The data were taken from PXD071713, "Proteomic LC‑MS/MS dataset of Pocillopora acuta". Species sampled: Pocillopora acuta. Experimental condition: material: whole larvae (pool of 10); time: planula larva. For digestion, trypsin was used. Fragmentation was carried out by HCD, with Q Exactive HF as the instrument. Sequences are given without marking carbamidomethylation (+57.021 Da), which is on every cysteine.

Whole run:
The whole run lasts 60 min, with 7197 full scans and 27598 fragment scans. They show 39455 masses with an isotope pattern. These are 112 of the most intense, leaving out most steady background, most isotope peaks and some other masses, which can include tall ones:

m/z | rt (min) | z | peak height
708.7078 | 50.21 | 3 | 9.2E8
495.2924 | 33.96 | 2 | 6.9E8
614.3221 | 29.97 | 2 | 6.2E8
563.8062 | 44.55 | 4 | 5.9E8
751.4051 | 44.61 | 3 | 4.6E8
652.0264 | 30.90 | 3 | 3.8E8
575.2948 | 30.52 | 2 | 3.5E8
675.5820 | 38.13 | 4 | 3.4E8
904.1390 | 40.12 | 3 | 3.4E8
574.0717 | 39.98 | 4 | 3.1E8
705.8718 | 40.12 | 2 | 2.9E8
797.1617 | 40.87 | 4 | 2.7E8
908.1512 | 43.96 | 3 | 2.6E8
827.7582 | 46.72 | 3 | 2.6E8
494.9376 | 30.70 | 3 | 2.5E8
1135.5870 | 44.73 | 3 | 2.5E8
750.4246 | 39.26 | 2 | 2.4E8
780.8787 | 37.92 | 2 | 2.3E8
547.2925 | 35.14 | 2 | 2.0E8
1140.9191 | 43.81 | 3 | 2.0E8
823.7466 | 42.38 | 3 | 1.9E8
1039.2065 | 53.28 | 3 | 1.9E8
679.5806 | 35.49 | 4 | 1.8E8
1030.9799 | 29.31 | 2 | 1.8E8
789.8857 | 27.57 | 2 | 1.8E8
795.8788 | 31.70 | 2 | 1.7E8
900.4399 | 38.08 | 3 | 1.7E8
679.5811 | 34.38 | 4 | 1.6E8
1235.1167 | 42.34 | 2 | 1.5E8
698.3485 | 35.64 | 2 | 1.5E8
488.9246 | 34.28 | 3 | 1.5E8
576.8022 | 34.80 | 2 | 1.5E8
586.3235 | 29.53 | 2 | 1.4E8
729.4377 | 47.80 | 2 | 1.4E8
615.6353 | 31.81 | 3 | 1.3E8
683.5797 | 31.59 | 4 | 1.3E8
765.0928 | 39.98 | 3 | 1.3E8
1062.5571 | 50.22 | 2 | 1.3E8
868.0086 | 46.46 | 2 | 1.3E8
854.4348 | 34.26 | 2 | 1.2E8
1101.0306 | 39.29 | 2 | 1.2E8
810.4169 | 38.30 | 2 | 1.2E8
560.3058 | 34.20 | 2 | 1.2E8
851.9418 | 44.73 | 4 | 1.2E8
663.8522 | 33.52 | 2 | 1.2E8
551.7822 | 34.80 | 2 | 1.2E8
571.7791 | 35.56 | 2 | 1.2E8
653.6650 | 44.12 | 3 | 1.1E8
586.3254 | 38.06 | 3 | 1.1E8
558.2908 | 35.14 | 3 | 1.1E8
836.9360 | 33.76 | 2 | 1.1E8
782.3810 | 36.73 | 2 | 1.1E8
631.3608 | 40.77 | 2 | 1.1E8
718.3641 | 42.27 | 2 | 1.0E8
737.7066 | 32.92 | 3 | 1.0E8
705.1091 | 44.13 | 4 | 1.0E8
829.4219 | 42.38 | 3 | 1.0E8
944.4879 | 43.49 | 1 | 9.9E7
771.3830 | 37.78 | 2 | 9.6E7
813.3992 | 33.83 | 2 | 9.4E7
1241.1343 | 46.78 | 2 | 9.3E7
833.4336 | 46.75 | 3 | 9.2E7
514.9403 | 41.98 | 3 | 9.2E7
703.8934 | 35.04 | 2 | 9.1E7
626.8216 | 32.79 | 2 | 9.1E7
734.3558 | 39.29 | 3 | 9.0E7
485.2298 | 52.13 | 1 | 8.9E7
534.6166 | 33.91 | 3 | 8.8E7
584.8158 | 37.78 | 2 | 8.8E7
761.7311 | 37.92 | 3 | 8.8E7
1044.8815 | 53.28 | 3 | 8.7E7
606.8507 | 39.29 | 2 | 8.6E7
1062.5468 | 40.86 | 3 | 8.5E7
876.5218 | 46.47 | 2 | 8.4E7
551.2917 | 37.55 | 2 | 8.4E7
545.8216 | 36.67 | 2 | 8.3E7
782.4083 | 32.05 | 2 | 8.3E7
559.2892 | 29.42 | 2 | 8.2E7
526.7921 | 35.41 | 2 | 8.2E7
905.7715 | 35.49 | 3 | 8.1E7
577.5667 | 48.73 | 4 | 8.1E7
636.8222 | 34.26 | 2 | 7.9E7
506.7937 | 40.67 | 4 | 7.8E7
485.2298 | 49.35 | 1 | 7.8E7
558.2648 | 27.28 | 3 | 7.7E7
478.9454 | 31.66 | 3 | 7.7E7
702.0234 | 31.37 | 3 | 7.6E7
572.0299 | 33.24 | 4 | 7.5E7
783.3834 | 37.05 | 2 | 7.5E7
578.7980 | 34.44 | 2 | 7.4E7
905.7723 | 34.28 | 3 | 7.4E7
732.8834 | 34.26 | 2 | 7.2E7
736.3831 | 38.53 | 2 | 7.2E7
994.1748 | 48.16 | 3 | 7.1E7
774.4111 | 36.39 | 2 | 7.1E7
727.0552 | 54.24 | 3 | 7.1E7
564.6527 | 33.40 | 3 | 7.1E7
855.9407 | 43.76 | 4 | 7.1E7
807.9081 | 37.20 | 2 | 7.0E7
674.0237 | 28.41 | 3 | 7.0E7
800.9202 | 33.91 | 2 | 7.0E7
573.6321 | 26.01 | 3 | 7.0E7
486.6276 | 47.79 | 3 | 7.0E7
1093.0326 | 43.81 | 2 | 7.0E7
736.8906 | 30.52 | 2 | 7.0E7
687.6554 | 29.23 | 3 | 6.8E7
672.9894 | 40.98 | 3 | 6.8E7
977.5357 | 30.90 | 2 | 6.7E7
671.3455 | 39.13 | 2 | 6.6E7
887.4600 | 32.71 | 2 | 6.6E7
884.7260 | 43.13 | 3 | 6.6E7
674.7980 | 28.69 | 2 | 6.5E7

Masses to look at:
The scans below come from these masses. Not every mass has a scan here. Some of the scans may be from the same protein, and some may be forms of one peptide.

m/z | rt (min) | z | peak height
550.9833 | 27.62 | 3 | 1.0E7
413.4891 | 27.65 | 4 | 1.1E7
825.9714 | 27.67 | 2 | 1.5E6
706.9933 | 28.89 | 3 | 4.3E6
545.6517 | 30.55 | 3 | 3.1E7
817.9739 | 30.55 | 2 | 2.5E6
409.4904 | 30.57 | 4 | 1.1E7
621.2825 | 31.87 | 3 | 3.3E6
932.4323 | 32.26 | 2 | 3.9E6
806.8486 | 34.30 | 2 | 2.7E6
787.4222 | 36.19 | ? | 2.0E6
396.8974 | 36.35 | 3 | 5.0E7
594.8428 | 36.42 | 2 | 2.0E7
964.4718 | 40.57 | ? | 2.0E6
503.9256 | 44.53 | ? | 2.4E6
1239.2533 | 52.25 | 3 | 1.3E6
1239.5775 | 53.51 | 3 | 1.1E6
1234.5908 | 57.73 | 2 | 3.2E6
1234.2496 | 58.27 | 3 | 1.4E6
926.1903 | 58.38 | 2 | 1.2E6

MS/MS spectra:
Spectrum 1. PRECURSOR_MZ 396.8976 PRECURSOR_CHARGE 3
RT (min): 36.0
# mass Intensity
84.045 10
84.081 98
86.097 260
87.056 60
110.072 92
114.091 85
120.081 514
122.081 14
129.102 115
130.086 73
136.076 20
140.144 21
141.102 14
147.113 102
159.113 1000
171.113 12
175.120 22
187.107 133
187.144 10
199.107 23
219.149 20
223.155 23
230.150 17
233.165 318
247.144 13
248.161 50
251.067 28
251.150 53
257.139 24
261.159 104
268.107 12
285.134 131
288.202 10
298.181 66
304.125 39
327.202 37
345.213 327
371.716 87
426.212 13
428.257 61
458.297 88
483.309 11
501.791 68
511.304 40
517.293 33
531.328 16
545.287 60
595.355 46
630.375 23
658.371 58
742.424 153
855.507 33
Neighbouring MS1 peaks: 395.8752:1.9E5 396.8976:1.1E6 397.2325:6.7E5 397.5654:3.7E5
Putative IDs:
1. SVFLFHIPTK, near certain, 99%
Protein: Uncharacterized protein (PMEA_00012008, A0AAU9WU19, Pocillopora meandrina)
Fragment matches: immonium K-NH3 (84.081), immonium L/I (86.097), immonium H (110.072), immonium F (120.081), y1-H2O (129.102), y1-NH3 (130.086), y1 (147.113), a2 (159.113), int. PT-CO (171.113), b2 (187.107), int. PT (199.107), int. VF-CO (219.149), int. HI-CO (223.155), y2-H2O (230.150), int. FL-CO (233.165), int. VF (247.144), y2 (248.161), int. HI (251.150), int. FH-CO (257.139), int. FL (261.159), int. FH (285.134), y5++ (298.181), y3-H2O (327.202), y3 (345.213), y6++ (371.716), y7++ (428.257), y4 (458.297), y8++ (501.791), int. LFHI (511.304), int. FLFH (545.287), y5 (595.355), y6 (742.424), y7 (855.507)

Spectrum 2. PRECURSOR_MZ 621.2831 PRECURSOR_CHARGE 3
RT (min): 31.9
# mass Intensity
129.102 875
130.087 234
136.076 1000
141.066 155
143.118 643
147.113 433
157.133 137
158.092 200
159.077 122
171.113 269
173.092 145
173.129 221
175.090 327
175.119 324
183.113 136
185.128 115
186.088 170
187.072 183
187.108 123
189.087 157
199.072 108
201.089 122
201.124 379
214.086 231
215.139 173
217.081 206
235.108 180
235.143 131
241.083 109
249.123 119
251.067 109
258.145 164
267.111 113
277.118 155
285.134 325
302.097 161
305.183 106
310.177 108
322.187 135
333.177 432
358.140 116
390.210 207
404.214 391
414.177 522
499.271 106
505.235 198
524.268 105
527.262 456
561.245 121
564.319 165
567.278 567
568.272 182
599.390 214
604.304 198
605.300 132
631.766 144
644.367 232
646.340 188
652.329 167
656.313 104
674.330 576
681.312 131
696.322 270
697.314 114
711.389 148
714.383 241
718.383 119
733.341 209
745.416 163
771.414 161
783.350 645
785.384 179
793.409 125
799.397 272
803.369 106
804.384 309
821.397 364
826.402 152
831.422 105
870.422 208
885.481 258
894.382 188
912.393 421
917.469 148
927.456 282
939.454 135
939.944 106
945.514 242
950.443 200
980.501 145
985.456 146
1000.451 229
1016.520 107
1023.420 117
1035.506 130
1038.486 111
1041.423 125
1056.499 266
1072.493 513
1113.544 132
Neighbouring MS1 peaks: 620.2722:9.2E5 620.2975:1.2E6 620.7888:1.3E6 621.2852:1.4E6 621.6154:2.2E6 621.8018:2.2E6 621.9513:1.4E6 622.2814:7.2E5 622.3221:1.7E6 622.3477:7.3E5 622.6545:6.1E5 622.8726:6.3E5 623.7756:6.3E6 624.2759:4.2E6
Putative IDs:
1. FHEIFFEESEYAGEK, near certain, 99%
Protein: Uncharacterized protein (PMEA_00012008, A0AAU9WU19, Pocillopora meandrina)
Fragment matches: y1-H2O (129.102), y1-NH3 (130.087), immonium Y (136.076), y1 (147.113), y2-H2O (258.145), b2 (285.134), y3 (333.177), y4 (404.214), b3 (414.177), b4 (527.262), y5 (567.278), b5-H2O (656.313), b5 (674.330), y6 (696.322), y7 (783.350), b6 (821.397), y8-H2O (894.382), y8 (912.393), b7 (950.443), y9-H2O (1023.420)

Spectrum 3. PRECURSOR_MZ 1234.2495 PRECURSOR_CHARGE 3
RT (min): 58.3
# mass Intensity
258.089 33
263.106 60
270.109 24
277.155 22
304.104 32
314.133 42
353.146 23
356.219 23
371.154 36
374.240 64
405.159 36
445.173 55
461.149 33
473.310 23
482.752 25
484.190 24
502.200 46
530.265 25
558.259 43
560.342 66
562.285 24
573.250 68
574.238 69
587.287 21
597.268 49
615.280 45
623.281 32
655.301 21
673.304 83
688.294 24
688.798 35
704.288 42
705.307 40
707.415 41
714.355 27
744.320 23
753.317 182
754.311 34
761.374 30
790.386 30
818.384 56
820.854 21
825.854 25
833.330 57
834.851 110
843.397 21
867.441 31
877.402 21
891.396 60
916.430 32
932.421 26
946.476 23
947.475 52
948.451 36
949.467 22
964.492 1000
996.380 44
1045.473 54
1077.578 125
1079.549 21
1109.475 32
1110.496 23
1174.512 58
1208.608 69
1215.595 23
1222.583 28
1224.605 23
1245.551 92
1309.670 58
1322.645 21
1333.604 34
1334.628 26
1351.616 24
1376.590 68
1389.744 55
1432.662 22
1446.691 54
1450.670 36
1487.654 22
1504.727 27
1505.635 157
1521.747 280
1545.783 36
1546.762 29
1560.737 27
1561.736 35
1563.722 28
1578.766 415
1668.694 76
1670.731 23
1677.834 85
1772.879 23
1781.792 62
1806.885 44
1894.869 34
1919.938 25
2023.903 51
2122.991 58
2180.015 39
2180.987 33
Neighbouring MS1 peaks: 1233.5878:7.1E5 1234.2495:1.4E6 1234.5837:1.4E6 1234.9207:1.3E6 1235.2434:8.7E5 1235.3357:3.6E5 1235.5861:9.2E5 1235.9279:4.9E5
Putative IDs:
1. SN[Deamidated]EELVKDEEAMEYLLEVGPDTMIPCFSVNLK, very likely, 95%
Protein: Uncharacterized protein (PMEA_00012008, A0AAU9WU19, Pocillopora meandrina)
Fragment matches: int. PC (258.089), int. GPD (270.109), int. YL (277.155), int. PDT (314.133), int. LLE (356.219), int. GPDT (371.154), y3 (374.240), int. PCF (405.159), int. PDTM (445.173), b4 (461.149), y4 (473.310), y8++ (482.752), int. PDTMI (558.259), y5 (560.342), b5 (574.238), b11++ (623.281), b6-H2O (655.301), b6 (673.304), b12++ (688.798), int. PCFSVN (705.307), y6 (707.415), b13-H2O++ (744.320), b13++ (753.317), y13++ (761.374), b14-H2O++ (825.854), b14++ (834.851), y7 (867.441), b15++ (891.396), b8 (916.430), y8-H2O (946.476), y8-NH3 (947.475), y8 (964.492), b9 (1045.473), y9 (1077.578), b10 (1174.512), y10 (1208.608), b11 (1245.551), y11 (1309.670), b12 (1376.590), y25++ (1450.670), y13-NH3 (1504.727), b13 (1505.635), y13 (1521.747), y14-H2O (1560.737), y14-NH3 (1561.736), y14 (1578.766), b14 (1668.694), y15 (1677.834), b15 (1781.792), y16 (1806.885), b16 (1894.869), y17 (1919.938), b17 (2023.903), b18 (2122.991), b19 (2180.015)

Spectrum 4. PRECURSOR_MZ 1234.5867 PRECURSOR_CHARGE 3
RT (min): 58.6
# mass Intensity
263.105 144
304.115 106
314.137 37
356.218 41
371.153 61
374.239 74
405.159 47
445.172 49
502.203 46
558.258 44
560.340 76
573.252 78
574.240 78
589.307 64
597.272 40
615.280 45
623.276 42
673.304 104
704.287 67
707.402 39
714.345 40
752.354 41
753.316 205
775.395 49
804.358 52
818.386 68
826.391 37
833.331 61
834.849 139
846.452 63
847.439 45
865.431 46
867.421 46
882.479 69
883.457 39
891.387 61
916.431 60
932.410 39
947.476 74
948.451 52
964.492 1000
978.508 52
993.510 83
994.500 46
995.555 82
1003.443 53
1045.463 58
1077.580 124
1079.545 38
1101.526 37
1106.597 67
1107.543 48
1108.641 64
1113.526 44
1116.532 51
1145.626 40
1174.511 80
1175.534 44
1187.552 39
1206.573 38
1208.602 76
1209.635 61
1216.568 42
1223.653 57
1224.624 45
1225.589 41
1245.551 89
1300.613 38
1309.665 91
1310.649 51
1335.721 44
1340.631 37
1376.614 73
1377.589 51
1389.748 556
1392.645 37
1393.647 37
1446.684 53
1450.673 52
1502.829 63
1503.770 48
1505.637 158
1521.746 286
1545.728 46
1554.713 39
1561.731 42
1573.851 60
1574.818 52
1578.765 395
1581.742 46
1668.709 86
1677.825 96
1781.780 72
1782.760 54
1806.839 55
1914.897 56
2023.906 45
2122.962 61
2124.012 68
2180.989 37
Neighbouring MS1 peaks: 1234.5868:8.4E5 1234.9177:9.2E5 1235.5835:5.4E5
Putative IDs:
1. SN[Deamidated]EELVKDEEAMEYLLEVGPDTMIPCFSVNLK at M+1, very likely, 90%
Protein: Uncharacterized protein (PMEA_00012008, A0AAU9WU19, Pocillopora meandrina)
Fragment matches: a3 (304.115), int. PDT (314.137), int. LLE (356.218), int. GPDT (371.153), y3 (374.239), int. PCF (405.159), int. PDTM (445.172), int. PDTMI (558.258), y5 (560.340), b5 (574.240), b11++ (623.276), b6 (673.304), y6 (707.402), b13++ (753.316), b14++ (834.849), b15++ (891.387), b8 (916.431), y8-NH3 (947.476), y8 (964.492), b17-H2O++ (1003.443), b9 (1045.463), y9 (1077.580), b10 (1174.511), b21-H2O++ (1187.552), y10 (1208.602), b11 (1245.551), y11 (1309.665), y25++ (1450.673), b13 (1505.637), y13 (1521.746), y14-NH3 (1561.731), y14 (1578.765), b14 (1668.709), y15 (1677.825), b15 (1781.780), b17 (2023.906), b18 (2122.962)

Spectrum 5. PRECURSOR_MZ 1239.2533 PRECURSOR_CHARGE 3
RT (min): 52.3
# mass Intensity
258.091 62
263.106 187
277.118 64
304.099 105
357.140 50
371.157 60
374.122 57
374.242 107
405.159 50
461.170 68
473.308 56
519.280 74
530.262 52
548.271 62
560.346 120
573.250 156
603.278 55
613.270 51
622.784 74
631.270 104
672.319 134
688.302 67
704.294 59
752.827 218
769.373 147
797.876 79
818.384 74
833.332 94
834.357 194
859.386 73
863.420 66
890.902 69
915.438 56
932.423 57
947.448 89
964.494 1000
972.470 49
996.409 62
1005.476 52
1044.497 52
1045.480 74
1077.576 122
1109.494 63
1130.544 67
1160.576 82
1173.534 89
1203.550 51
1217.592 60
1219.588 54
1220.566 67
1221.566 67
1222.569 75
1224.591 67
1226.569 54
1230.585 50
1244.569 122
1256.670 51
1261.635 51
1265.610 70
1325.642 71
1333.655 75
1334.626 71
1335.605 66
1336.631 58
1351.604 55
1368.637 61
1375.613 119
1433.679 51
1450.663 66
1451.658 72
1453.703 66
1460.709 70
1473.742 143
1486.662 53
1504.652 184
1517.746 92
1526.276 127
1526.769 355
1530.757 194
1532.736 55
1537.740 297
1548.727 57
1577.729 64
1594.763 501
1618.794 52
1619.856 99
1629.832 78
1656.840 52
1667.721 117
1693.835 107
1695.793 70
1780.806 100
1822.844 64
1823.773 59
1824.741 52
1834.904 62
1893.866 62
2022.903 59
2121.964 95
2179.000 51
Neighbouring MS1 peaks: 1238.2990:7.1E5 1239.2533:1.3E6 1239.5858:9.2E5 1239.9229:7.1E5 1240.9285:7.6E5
Against scan 3, the neutral mass is about 15.01 Da heavier. Recurring here: that scan's y3, y4, y5, y8 and y9.
Putative IDs:
1. SNEELVKDEEAMEYLLEVGPDTM[Oxidation]IPCFSVNLK, near certain, 99%
Protein: Uncharacterized protein (PMEA_00012008, A0AAU9WU19, Pocillopora meandrina)
Fragment matches: int. PC (258.091), int. GPDT (371.157), int. DEE (374.122), y3 (374.242), int. PCF (405.159), int. EEAM (461.170), y4 (473.308), int. EYLL (519.280), y5 (560.346), b5 (573.250), b11++ (622.784), b6 (672.319), b12++ (688.302), b13++ (752.827), y13++ (769.373), y14++ (797.876), b14++ (834.357), b15++ (890.902), b8 (915.438), b16++ (947.448), y8 (964.494), b9 (1044.497), y9 (1077.576), b10 (1173.534), y10 (1224.591), b11-H2O (1226.569), b11 (1244.569), y11 (1325.642), y23++ (1336.631), b12 (1375.613), y13-CH4SO (1473.742), b13-H2O (1486.662), b13 (1504.652), y14-CH4SO (1530.757), y13 (1537.740), y14-NH3 (1577.729), y14 (1594.763), y15-CH4SO (1629.832), b14 (1667.721), y15 (1693.835), b15 (1780.806), y16 (1822.844), b16 (1893.866), b17 (2022.903), b18 (2121.964), b19 (2179.000)

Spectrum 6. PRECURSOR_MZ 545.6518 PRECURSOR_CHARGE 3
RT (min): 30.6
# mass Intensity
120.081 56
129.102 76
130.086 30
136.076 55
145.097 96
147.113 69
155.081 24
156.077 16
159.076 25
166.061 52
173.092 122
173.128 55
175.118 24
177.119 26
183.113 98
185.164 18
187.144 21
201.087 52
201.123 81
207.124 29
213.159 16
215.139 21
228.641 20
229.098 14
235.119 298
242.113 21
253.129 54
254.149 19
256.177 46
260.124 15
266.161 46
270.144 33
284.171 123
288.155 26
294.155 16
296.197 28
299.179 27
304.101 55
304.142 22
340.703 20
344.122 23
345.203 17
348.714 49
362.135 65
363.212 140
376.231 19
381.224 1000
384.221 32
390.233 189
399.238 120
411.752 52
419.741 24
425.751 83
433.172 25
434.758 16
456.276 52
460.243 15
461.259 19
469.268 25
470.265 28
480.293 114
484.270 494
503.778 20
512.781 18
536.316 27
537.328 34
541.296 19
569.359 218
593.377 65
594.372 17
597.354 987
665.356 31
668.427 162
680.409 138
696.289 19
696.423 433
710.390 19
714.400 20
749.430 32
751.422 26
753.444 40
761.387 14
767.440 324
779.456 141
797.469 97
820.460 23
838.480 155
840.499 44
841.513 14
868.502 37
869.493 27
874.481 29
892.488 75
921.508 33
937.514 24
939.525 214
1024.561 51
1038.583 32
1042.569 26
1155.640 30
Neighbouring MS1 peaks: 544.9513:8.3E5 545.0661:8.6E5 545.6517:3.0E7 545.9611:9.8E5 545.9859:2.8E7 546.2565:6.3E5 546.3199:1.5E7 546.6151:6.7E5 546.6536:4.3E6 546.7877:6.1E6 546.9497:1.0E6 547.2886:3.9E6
Putative IDs:
1. RVPMIVTASSLVPHK, near certain, 99%
Protein: Uncharacterized protein (PMEA_00012008, A0AAU9WU19, Pocillopora meandrina)
Fragment matches: b2-NH3++ (120.081), y1-H2O (129.102), y1-NH3 (130.086), int. TA-CO (145.097), y1 (147.113), int. TA-H2O (155.081), int. AS (159.076), int. TA (173.092), int. VT-CO (173.128), b3++ (177.119), int. VT-H2O (183.113), int. IV-CO (185.164), int. VT (201.123), int. PH-CO (207.124), int. IV (213.159), int. PM (229.098), int. PH (235.119), int. TAS-H2O (242.113), b2 (256.177), int. TAS (260.124), y2-H2O (266.161), int. SSL-H2O (270.144), y2 (284.171), int. SSL (288.155), b5++ (299.179), b6++ (348.714), y3-H2O (363.212), y3 (381.224), y7++ (384.221), b7-H2O++ (390.233), b7++ (399.238), y8++ (419.741), b8-H2O++ (425.751), b8++ (434.758), a4 (456.276), y9-H2O++ (461.259), b9-H2O++ (469.268), y9++ (470.265), y4 (480.293), b4 (484.270), b10-H2O++ (512.781), a5 (569.359), y5 (593.377), b5 (597.354), a6 (668.427), y6 (680.409), b6 (696.423), y7-H2O (749.430), y7 (767.440), b7-H2O (779.456), b7 (797.469), y8-H2O (820.460), y8 (838.480), b8 (868.502), y9-H2O (921.508), y9 (939.525), b10-H2O (1024.561), y10 (1038.583), b10 (1042.569)

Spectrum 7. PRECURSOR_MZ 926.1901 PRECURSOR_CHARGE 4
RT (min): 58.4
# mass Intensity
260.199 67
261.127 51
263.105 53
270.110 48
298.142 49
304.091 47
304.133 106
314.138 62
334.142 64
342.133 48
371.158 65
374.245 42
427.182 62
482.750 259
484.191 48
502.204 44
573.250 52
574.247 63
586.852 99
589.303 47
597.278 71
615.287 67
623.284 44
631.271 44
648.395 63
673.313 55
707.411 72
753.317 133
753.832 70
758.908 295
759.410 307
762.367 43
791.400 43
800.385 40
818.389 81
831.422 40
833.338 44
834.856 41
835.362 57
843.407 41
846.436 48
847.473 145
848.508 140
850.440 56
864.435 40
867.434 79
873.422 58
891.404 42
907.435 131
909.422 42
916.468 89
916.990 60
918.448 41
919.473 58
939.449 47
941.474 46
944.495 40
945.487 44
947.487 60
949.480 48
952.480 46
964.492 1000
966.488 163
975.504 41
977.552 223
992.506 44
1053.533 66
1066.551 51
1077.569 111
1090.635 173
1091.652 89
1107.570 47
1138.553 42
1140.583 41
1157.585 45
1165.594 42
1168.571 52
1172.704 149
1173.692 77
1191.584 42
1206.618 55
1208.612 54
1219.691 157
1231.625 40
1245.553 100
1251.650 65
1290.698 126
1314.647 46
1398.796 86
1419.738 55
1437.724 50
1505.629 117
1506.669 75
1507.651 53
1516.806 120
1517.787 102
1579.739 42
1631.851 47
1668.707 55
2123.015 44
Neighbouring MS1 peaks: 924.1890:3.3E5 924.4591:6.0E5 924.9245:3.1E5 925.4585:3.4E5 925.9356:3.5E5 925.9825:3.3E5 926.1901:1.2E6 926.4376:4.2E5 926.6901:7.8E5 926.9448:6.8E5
Putative IDs:
1. SN[Deamidated]EELVKDEEAMEYLLEVGPDTMIPCFSVNLK at M+1, very likely, 90%
Protein: Uncharacterized protein (PMEA_00012008, A0AAU9WU19, Pocillopora meandrina)
Fragment matches: y2 (260.199), int. GPD (270.110), int. PDT (314.138), int. GPDT (371.158), y3 (374.245), y8++ (482.750), b5 (574.247), b11++ (623.284), b6 (673.313), y6 (707.411), b13++ (753.317), b14++ (834.856), b14++ M+1 (835.362), y7 (867.434), b15++ (891.404), y8-NH3 (947.487), y8 (964.492), y9 (1077.569), y10-NH3 (1191.584), y10 (1208.612), b11 (1245.553), b13 (1505.629), b14 (1668.707), b18 (2123.015)

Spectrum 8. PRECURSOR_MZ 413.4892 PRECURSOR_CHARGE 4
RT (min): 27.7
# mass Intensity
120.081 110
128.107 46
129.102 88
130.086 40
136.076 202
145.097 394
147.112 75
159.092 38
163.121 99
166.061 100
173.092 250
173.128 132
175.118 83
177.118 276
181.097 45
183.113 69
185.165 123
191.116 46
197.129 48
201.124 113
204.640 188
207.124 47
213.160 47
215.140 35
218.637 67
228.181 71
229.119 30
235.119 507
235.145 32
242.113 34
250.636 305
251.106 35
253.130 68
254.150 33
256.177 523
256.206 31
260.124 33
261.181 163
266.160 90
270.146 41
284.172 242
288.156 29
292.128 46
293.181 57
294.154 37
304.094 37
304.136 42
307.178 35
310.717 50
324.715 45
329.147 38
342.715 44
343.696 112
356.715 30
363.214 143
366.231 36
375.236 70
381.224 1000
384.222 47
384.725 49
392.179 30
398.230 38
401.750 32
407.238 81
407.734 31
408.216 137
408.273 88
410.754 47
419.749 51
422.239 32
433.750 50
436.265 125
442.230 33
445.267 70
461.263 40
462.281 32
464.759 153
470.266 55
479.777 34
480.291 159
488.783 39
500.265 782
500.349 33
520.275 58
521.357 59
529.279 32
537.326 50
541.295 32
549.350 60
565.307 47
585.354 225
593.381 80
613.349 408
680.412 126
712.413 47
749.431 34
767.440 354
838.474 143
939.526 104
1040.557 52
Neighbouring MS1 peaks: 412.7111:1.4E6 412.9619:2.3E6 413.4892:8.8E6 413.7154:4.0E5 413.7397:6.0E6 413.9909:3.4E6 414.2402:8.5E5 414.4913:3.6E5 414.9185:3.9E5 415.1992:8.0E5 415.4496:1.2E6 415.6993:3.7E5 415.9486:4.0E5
Relative to scan 6, this peptide measures about 15.99 Da heavier. Recurring here: that scan's y4, y5, y6, y7, y7++, y8, y9 and y9++. Shifted by that mass, divided by the ion's charge: that scan's b4 to 500.265, b5 to 613.349, b5++ to 307.178, b6 to 712.413, b6++ to 356.715.
Putative IDs:
1. RVPM[Oxidation]IVTASSLVPHK, near certain, 99%
Protein: Uncharacterized protein (PMEA_00012008, A0AAU9WU19, Pocillopora meandrina)
Fragment matches: b2-NH3++ (120.081), y1-H2O (129.102), y1-NH3 (130.086), int. TA-CO (145.097), y1 (147.112), int. TA (173.092), int. VT-CO (173.128), b3++ (177.118), int. VT-H2O (183.113), int. IV-CO (185.165), y3++ (191.116), int. VP (197.129), int. VT (201.124), int. PH-CO (207.124), int. IV (213.160), a2 (228.181), int. PH (235.119), int. TAS-H2O (242.113), b4++ (250.636), b2 (256.177), int. TAS (260.124), y2-H2O (266.160), int. SSL-H2O (270.146), y2 (284.172), int. SSL (288.156), b5++ (307.178), b6++ (356.715), y3-H2O (363.214), y3 (381.224), y7++ (384.222), b7-H2O++ (398.230), b7++ (407.238), b8-H2O++ (433.750), b4-CH4SO (436.265), y9-H2O++ (461.263), y4-H2O (462.281), y9++ (470.266), y4 (480.291), b4 (500.265), b5-CH4SO (549.350), a5 (585.354), y5 (593.381), b5 (613.349), y6 (680.412), b6 (712.413), y7-H2O (749.431), y7 (767.440), y8 (838.474), y9 (939.526), b10-H2O (1040.557)

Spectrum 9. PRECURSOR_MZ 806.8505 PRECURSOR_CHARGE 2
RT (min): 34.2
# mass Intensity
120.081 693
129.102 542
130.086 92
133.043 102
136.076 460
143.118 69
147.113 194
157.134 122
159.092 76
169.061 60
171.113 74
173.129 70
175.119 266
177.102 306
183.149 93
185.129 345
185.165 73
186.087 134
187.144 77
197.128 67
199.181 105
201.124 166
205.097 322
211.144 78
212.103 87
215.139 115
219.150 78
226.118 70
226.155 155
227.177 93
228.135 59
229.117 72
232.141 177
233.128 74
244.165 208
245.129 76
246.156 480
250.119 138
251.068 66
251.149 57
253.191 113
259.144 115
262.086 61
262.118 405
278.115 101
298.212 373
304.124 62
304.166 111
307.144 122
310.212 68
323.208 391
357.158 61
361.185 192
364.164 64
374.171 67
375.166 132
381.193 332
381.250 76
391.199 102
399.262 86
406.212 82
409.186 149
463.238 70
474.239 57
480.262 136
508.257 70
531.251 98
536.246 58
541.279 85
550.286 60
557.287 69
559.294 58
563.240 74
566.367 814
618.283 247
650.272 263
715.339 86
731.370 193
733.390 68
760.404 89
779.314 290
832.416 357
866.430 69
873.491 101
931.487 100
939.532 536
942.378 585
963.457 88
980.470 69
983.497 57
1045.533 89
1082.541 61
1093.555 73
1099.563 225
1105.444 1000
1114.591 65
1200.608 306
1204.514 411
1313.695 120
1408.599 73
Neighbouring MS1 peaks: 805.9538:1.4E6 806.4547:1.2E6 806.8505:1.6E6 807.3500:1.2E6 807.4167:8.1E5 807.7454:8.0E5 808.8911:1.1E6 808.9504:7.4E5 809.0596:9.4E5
Putative IDs:
1. GFGFVYYESSDDAR, near certain, 99%
Protein: RRM domain-containing protein (pdam_00004457, A0A3M6URV6, Pocillopora damicornis)
Fragment matches: immonium F (120.081), immonium Y (136.076), y1 (175.119), a2 (177.102), b2 (205.097), y2 (246.156), b3 (262.118), int. GFV (304.166), y3 (361.185), a4 (381.193), b4 (409.186), a5 (480.262), b5 (508.257), y5 (563.240), y6 (650.272), y7 (779.314), y8 (942.378), y9 (1105.444), y10 (1204.514), y12 (1408.599)

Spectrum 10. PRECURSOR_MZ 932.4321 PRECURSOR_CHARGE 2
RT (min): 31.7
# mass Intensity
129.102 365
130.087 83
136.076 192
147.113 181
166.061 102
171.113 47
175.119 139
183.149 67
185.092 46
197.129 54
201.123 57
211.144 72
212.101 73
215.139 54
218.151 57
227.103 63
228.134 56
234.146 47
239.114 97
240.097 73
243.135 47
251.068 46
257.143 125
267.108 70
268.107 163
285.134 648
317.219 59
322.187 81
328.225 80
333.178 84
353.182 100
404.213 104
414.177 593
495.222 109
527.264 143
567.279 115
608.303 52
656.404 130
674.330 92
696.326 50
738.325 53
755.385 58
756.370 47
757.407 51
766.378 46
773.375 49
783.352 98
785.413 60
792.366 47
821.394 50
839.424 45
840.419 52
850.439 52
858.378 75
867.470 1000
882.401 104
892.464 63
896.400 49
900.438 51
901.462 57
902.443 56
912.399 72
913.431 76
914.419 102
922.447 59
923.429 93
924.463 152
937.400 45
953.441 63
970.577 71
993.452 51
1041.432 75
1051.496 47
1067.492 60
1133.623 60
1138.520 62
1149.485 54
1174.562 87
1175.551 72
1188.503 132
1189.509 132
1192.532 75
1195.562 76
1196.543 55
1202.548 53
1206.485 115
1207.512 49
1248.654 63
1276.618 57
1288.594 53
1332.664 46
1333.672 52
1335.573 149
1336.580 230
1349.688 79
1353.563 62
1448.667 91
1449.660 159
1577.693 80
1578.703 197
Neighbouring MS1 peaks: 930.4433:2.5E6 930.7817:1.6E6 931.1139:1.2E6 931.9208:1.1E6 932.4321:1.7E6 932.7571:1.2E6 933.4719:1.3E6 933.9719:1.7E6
Putative IDs:
1. FHEIFFEESEYAGEK at M+2, very likely, 90%
Protein: Uncharacterized protein (PMEA_00012008, A0AAU9WU19, Pocillopora meandrina)
Fragment matches: y1-H2O (129.102), y1-NH3 (130.087), immonium Y (136.076), y1 (147.113), a2 (257.143), b2 (285.134), y3 (333.178), y4 (404.213), b3 (414.177), b4 (527.264), y5 (567.279), b5 (674.330), y6 (696.326), y7 (783.352), b6 (821.394), b14++ (858.378), y8 (912.399), y9 (1041.432), y10 (1188.503), y10 M+1 (1189.509), y11 (1335.573), y11 M+1 (1336.580), y12 (1448.667), y12 M+1 (1449.660), y13 (1577.693), y13 M+1 (1578.703)

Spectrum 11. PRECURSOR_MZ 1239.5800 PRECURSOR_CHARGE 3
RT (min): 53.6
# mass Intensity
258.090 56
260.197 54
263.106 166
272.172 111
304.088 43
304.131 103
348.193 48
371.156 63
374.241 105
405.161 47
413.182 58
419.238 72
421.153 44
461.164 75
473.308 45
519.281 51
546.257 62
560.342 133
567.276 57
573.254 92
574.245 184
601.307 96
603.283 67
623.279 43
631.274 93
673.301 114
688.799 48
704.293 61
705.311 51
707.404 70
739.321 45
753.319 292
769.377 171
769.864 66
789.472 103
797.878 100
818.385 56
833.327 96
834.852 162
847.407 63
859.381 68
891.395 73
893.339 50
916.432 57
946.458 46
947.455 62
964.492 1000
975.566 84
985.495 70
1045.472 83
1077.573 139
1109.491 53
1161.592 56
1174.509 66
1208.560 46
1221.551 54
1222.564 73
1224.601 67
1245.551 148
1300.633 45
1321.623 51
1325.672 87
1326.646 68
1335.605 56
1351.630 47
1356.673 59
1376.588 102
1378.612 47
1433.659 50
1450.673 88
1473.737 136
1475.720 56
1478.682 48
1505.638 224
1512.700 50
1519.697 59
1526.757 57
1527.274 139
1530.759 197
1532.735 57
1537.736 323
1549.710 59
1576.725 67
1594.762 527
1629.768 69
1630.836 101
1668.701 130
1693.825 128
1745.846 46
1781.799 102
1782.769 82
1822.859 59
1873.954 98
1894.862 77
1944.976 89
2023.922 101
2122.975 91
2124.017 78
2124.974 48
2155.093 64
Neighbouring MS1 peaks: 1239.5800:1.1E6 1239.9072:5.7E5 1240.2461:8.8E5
Compared with scan 5, this peptide measures about 0.98 Da heavier. Shared peaks include that scan's y9, y10, y13, y13++, y14, y14++, y15 and y16. Moved by the same mass: scan 5's b6 to 673.301, b8 to 916.432, b9 to 1045.472, b10 to 1174.509, b11 to 1245.551.
Putative IDs:
1. SN[Deamidated]EELVKDEEAMEYLLEVGPDTM[Oxidation]IPCFSVNLK, very likely, 90%
Protein: Uncharacterized protein (PMEA_00012008, A0AAU9WU19, Pocillopora meandrina)
Fragment matches: int. PC (258.090), y2 (260.197), int. GPDT (371.156), y3 (374.241), int. PCF (405.161), y4 (473.308), int. EYLL (519.281), y5 (560.342), b5 (574.245), b11++ (623.279), b6 (673.301), b12++ (688.799), y6 (707.404), b13++ (753.319), y13++ (769.377), y14++ (797.878), b14++ (834.852), y15++ (847.407), b15++ (891.395), b8 (916.432), y8-NH3 (947.455), y8 (964.492), b9 (1045.472), y9 (1077.573), b10 (1174.509), y10 (1224.601), b11 (1245.551), y11 (1325.672), b12 (1376.588), y13-CH4SO (1473.737), b13 (1505.638), y14-CH4SO (1530.759), y13 (1537.736), y14-H2O (1576.725), y14 (1594.762), b14 (1668.701), y15 (1693.825), b15 (1781.799), y16 (1822.859), b16 (1894.862), b17 (2023.922), b18 (2122.975)

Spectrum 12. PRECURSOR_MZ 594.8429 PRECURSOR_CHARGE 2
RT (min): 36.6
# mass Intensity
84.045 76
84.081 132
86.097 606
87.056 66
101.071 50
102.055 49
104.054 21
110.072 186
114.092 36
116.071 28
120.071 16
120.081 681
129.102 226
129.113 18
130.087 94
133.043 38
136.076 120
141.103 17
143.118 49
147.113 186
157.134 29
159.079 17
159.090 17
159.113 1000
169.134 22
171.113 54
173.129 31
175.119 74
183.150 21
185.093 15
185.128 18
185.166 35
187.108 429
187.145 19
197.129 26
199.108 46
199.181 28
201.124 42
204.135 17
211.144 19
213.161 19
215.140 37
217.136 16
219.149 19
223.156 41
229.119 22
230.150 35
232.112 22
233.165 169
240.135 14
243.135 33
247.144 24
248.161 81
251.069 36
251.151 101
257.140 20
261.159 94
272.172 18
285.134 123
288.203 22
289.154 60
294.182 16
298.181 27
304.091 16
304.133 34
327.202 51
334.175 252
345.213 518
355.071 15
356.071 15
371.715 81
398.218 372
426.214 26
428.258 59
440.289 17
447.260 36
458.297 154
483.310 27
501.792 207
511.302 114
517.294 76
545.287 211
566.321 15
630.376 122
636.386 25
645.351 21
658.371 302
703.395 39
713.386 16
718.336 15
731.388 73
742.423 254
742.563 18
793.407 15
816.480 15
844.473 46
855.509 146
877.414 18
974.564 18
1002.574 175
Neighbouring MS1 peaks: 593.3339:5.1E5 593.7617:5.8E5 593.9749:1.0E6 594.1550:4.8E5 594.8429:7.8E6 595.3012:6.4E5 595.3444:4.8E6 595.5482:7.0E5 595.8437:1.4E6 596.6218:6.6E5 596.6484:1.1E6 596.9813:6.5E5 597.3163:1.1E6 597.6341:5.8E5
The same neutral mass as scan 1, at another charge. Shared peaks include that scan's y3, y4, y5++, y6, y6++, y7, y7++ and y8++.
Putative IDs:
1. SVFLFHIPTK, near certain, 99%
Protein: Uncharacterized protein (PMEA_00012008, A0AAU9WU19, Pocillopora meandrina)
Fragment matches: immonium K-NH3 (84.081), immonium L/I (86.097), immonium H (110.072), immonium F (120.081), y1-H2O (129.102), y1-NH3 (130.087), y1 (147.113), a2 (159.113), int. PT-CO (171.113), int. IP-CO (183.150), b2 (187.108), int. PT (199.108), int. IP (211.144), int. VF-CO (219.149), int. HI-CO (223.156), y2-H2O (230.150), int. FL-CO (233.165), int. VF (247.144), y2 (248.161), int. HI (251.151), int. FH-CO (257.140), int. FL (261.159), int. FH (285.134), y5++ (298.181), y3-H2O (327.202), b3 (334.175), y3 (345.213), y6++ (371.715), int. LFH (398.218), y7++ (428.258), y4-H2O (440.289), b4 (447.260), y4 (458.297), y8++ (501.792), int. LFHI (511.302), int. FLFH (545.287), a6 (703.395), b6 (731.388), y6 (742.423), a7 (816.480), b7 (844.473), y7 (855.509), y8 (1002.574)

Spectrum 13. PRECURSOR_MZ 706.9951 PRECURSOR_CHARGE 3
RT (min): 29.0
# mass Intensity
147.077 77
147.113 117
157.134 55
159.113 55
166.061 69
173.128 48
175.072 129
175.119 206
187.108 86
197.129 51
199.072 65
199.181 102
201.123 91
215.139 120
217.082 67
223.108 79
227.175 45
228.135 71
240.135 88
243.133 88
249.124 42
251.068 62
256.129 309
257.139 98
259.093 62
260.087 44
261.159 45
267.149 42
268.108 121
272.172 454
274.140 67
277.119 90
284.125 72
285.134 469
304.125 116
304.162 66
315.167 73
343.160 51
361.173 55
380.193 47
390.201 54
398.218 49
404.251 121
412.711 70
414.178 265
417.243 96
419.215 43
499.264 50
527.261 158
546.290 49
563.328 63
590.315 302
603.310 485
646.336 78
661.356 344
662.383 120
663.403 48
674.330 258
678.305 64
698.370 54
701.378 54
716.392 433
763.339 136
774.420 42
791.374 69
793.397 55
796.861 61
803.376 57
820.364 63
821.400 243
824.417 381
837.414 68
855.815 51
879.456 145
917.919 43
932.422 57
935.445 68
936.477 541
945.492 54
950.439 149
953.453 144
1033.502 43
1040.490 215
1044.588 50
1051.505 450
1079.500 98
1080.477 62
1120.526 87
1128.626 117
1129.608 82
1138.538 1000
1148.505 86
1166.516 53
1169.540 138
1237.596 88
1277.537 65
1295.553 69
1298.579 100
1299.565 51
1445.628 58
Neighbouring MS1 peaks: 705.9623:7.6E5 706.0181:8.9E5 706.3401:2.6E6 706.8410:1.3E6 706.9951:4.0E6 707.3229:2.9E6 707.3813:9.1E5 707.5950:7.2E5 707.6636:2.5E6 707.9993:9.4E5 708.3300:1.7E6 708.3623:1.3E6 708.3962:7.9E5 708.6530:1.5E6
Against scan 2, this peptide measures about 257.14 Da heavier. The peaks in common include that scan's b2, b3, b4, b5, b6, b7 and y1. Shifted by that mass: scan 2's y3 to 590.315 (y5 here), y4 to 661.356 (y6 here), y5 to 824.417 (y7 here), y6 to 953.453 (y8 here), y7 to 1040.490 (y9 here).
Putative IDs:
1. FHEIFFEESEYAGEKEK, near certain, 99%
Protein: Uncharacterized protein (PMEA_00012008, A0AAU9WU19, Pocillopora meandrina)
Fragment matches: y1 (147.113), a2 (257.139), y4++ (267.149), b2 (285.134), int. GEK (315.167), int. HEI (380.193), int. EIF (390.201), y3 (404.251), y7++ (412.711), b3 (414.178), a4 (499.264), b4 (527.261), y5 (590.315), a5 (646.336), y6 (661.356), b5 (674.330), y13++ (796.861), b6 (821.400), y7 (824.417), y15++ (917.919), b7-H2O (932.422), y8-H2O (935.445), b7 (950.439), y8 (953.453), y9 (1040.490), b9-H2O (1148.505), b9 (1166.516), y10 (1169.540), b10-H2O (1277.537), b10 (1295.553), y11 (1298.579), y12 (1445.628)
Further peaks fit a co-eluting peptide: SSVSDGYLGEIER [z=2] - b2 (175.072), y1 (175.119), b3 (274.140), y2 (304.162), b4 (361.173), y3 (417.243), y4 (546.290), y5 (603.310), y6 (716.392), y7 (879.456), y8 (936.477), y9 (1051.505), y10 (1138.538)

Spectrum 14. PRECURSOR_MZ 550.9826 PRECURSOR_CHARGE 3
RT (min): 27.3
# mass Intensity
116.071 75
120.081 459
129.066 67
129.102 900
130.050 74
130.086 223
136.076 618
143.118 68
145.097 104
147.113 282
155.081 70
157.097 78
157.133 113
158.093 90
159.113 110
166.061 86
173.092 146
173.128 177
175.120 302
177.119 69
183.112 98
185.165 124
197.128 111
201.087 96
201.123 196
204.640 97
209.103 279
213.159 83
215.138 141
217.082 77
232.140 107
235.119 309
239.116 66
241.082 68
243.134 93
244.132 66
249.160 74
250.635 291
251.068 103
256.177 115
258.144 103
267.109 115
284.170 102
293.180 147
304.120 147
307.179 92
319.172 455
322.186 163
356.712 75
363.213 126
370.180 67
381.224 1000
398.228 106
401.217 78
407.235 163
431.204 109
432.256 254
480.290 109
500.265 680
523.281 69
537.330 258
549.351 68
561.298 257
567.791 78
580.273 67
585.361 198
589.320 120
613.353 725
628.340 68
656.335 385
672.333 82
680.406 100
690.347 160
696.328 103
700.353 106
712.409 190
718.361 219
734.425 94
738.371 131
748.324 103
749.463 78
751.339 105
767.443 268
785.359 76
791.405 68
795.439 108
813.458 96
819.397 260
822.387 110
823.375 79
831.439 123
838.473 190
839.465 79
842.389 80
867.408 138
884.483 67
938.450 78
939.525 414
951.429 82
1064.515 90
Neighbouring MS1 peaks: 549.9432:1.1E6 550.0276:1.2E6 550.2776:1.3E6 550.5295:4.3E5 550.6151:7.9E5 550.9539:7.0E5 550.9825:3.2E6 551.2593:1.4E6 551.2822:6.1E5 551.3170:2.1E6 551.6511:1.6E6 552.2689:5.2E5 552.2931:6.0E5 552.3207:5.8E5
Same neutral mass as scan 8, in a different charge state and at about the same time. The peaks in common include that scan's y1, y2, y3, y4, y6, y7, y8 and y9.
Putative IDs:
1. RVPM[Oxidation]IVTASSLVPHK, near certain, 99%
Protein: Uncharacterized protein (PMEA_00012008, A0AAU9WU19, Pocillopora meandrina)
Fragment matches: b2-NH3++ (120.081), y1-H2O (129.102), y1-NH3 (130.086), y1 (147.113), b3++ (177.119), y4-NH3++ (232.140), b4++ (250.635), b2 (256.177), y2 (284.170), b5++ (307.179), b6++ (356.712), y3-H2O (363.213), y3 (381.224), b7-H2O++ (398.228), b7++ (407.235), y4 (480.290), b4 (500.265), b5-CH4SO (549.351), b5 (613.353), y6 (680.406), b6 (712.409), b7-CH4SO (749.463), y7 (767.443), b7-H2O (795.439), b7 (813.458), y8 (838.473), y9 (939.525)
Further peaks fit a co-eluting peptide: AHLEEGNAQLKSEVEELGSR [z=4] - y1 (175.120), b2 (209.103), y3 (319.172), b3 (322.186), y4 (432.256), y5 (561.298), b5 (580.273), b7 (751.339)

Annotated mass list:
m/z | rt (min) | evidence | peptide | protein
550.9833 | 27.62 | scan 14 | RVPM[Oxidation]IVTASSLVPHK | Uncharacterized protein (A0AAU9WU19)
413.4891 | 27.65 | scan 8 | RVPM[Oxidation]IVTASSLVPHK | Uncharacterized protein (A0AAU9WU19)
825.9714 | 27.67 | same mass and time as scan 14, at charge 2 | RVPM[Oxidation]IVTASSLVPHK | Uncharacterized protein (A0AAU9WU19)
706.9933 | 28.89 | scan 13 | FHEIFFEESEYAGEKEK | Uncharacterized protein (A0AAU9WU19)
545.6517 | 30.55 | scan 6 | RVPMIVTASSLVPHK | Uncharacterized protein (A0AAU9WU19)
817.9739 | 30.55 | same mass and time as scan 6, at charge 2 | RVPMIVTASSLVPHK | Uncharacterized protein (A0AAU9WU19)
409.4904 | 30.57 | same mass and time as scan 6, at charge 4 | RVPMIVTASSLVPHK | Uncharacterized protein (A0AAU9WU19)
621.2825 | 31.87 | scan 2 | FHEIFFEESEYAGEK | Uncharacterized protein (A0AAU9WU19)
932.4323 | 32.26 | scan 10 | FHEIFFEESEYAGEK at M+2 | Uncharacterized protein (A0AAU9WU19)
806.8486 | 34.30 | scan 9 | GFGFVYYESSDDAR | RRM domain-containing protein (A0A3M6URV6)
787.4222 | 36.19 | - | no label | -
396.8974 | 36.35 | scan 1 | SVFLFHIPTK | Uncharacterized protein (A0AAU9WU19)
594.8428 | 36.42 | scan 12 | SVFLFHIPTK | Uncharacterized protein (A0AAU9WU19)
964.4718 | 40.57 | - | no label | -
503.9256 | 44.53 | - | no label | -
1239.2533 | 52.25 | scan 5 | SNEELVKDEEAMEYLLEVGPDTM[Oxidation]IPCFSVNLK | Uncharacterized protein (A0AAU9WU19)
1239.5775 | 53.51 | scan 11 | SN[Deamidated]EELVKDEEAMEYLLEVGPDTM[Oxidation]IPCFSVNLK | Uncharacterized protein (A0AAU9WU19)
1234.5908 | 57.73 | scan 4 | SN[Deamidated]EELVKDEEAMEYLLEVGPDTMIPCFSVNLK at M+1 | Uncharacterized protein (A0AAU9WU19)
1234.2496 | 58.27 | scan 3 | SN[Deamidated]EELVKDEEAMEYLLEVGPDTMIPCFSVNLK | Uncharacterized protein (A0AAU9WU19)
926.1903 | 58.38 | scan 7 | SN[Deamidated]EELVKDEEAMEYLLEVGPDTMIPCFSVNLK at M+1 | Uncharacterized protein (A0AAU9WU19)

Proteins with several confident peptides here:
- Scans 1, 2, 3, 4, 5, 6, 7, 8, 10, 11, 12, 13 and 14: 5 peptides of Uncharacterized protein (PMEA_00012008, A0AAU9WU19, Pocillopora meandrina). These scans cover residues 588-619, 649-663, 800-816 and 867-876 of its 963 residues.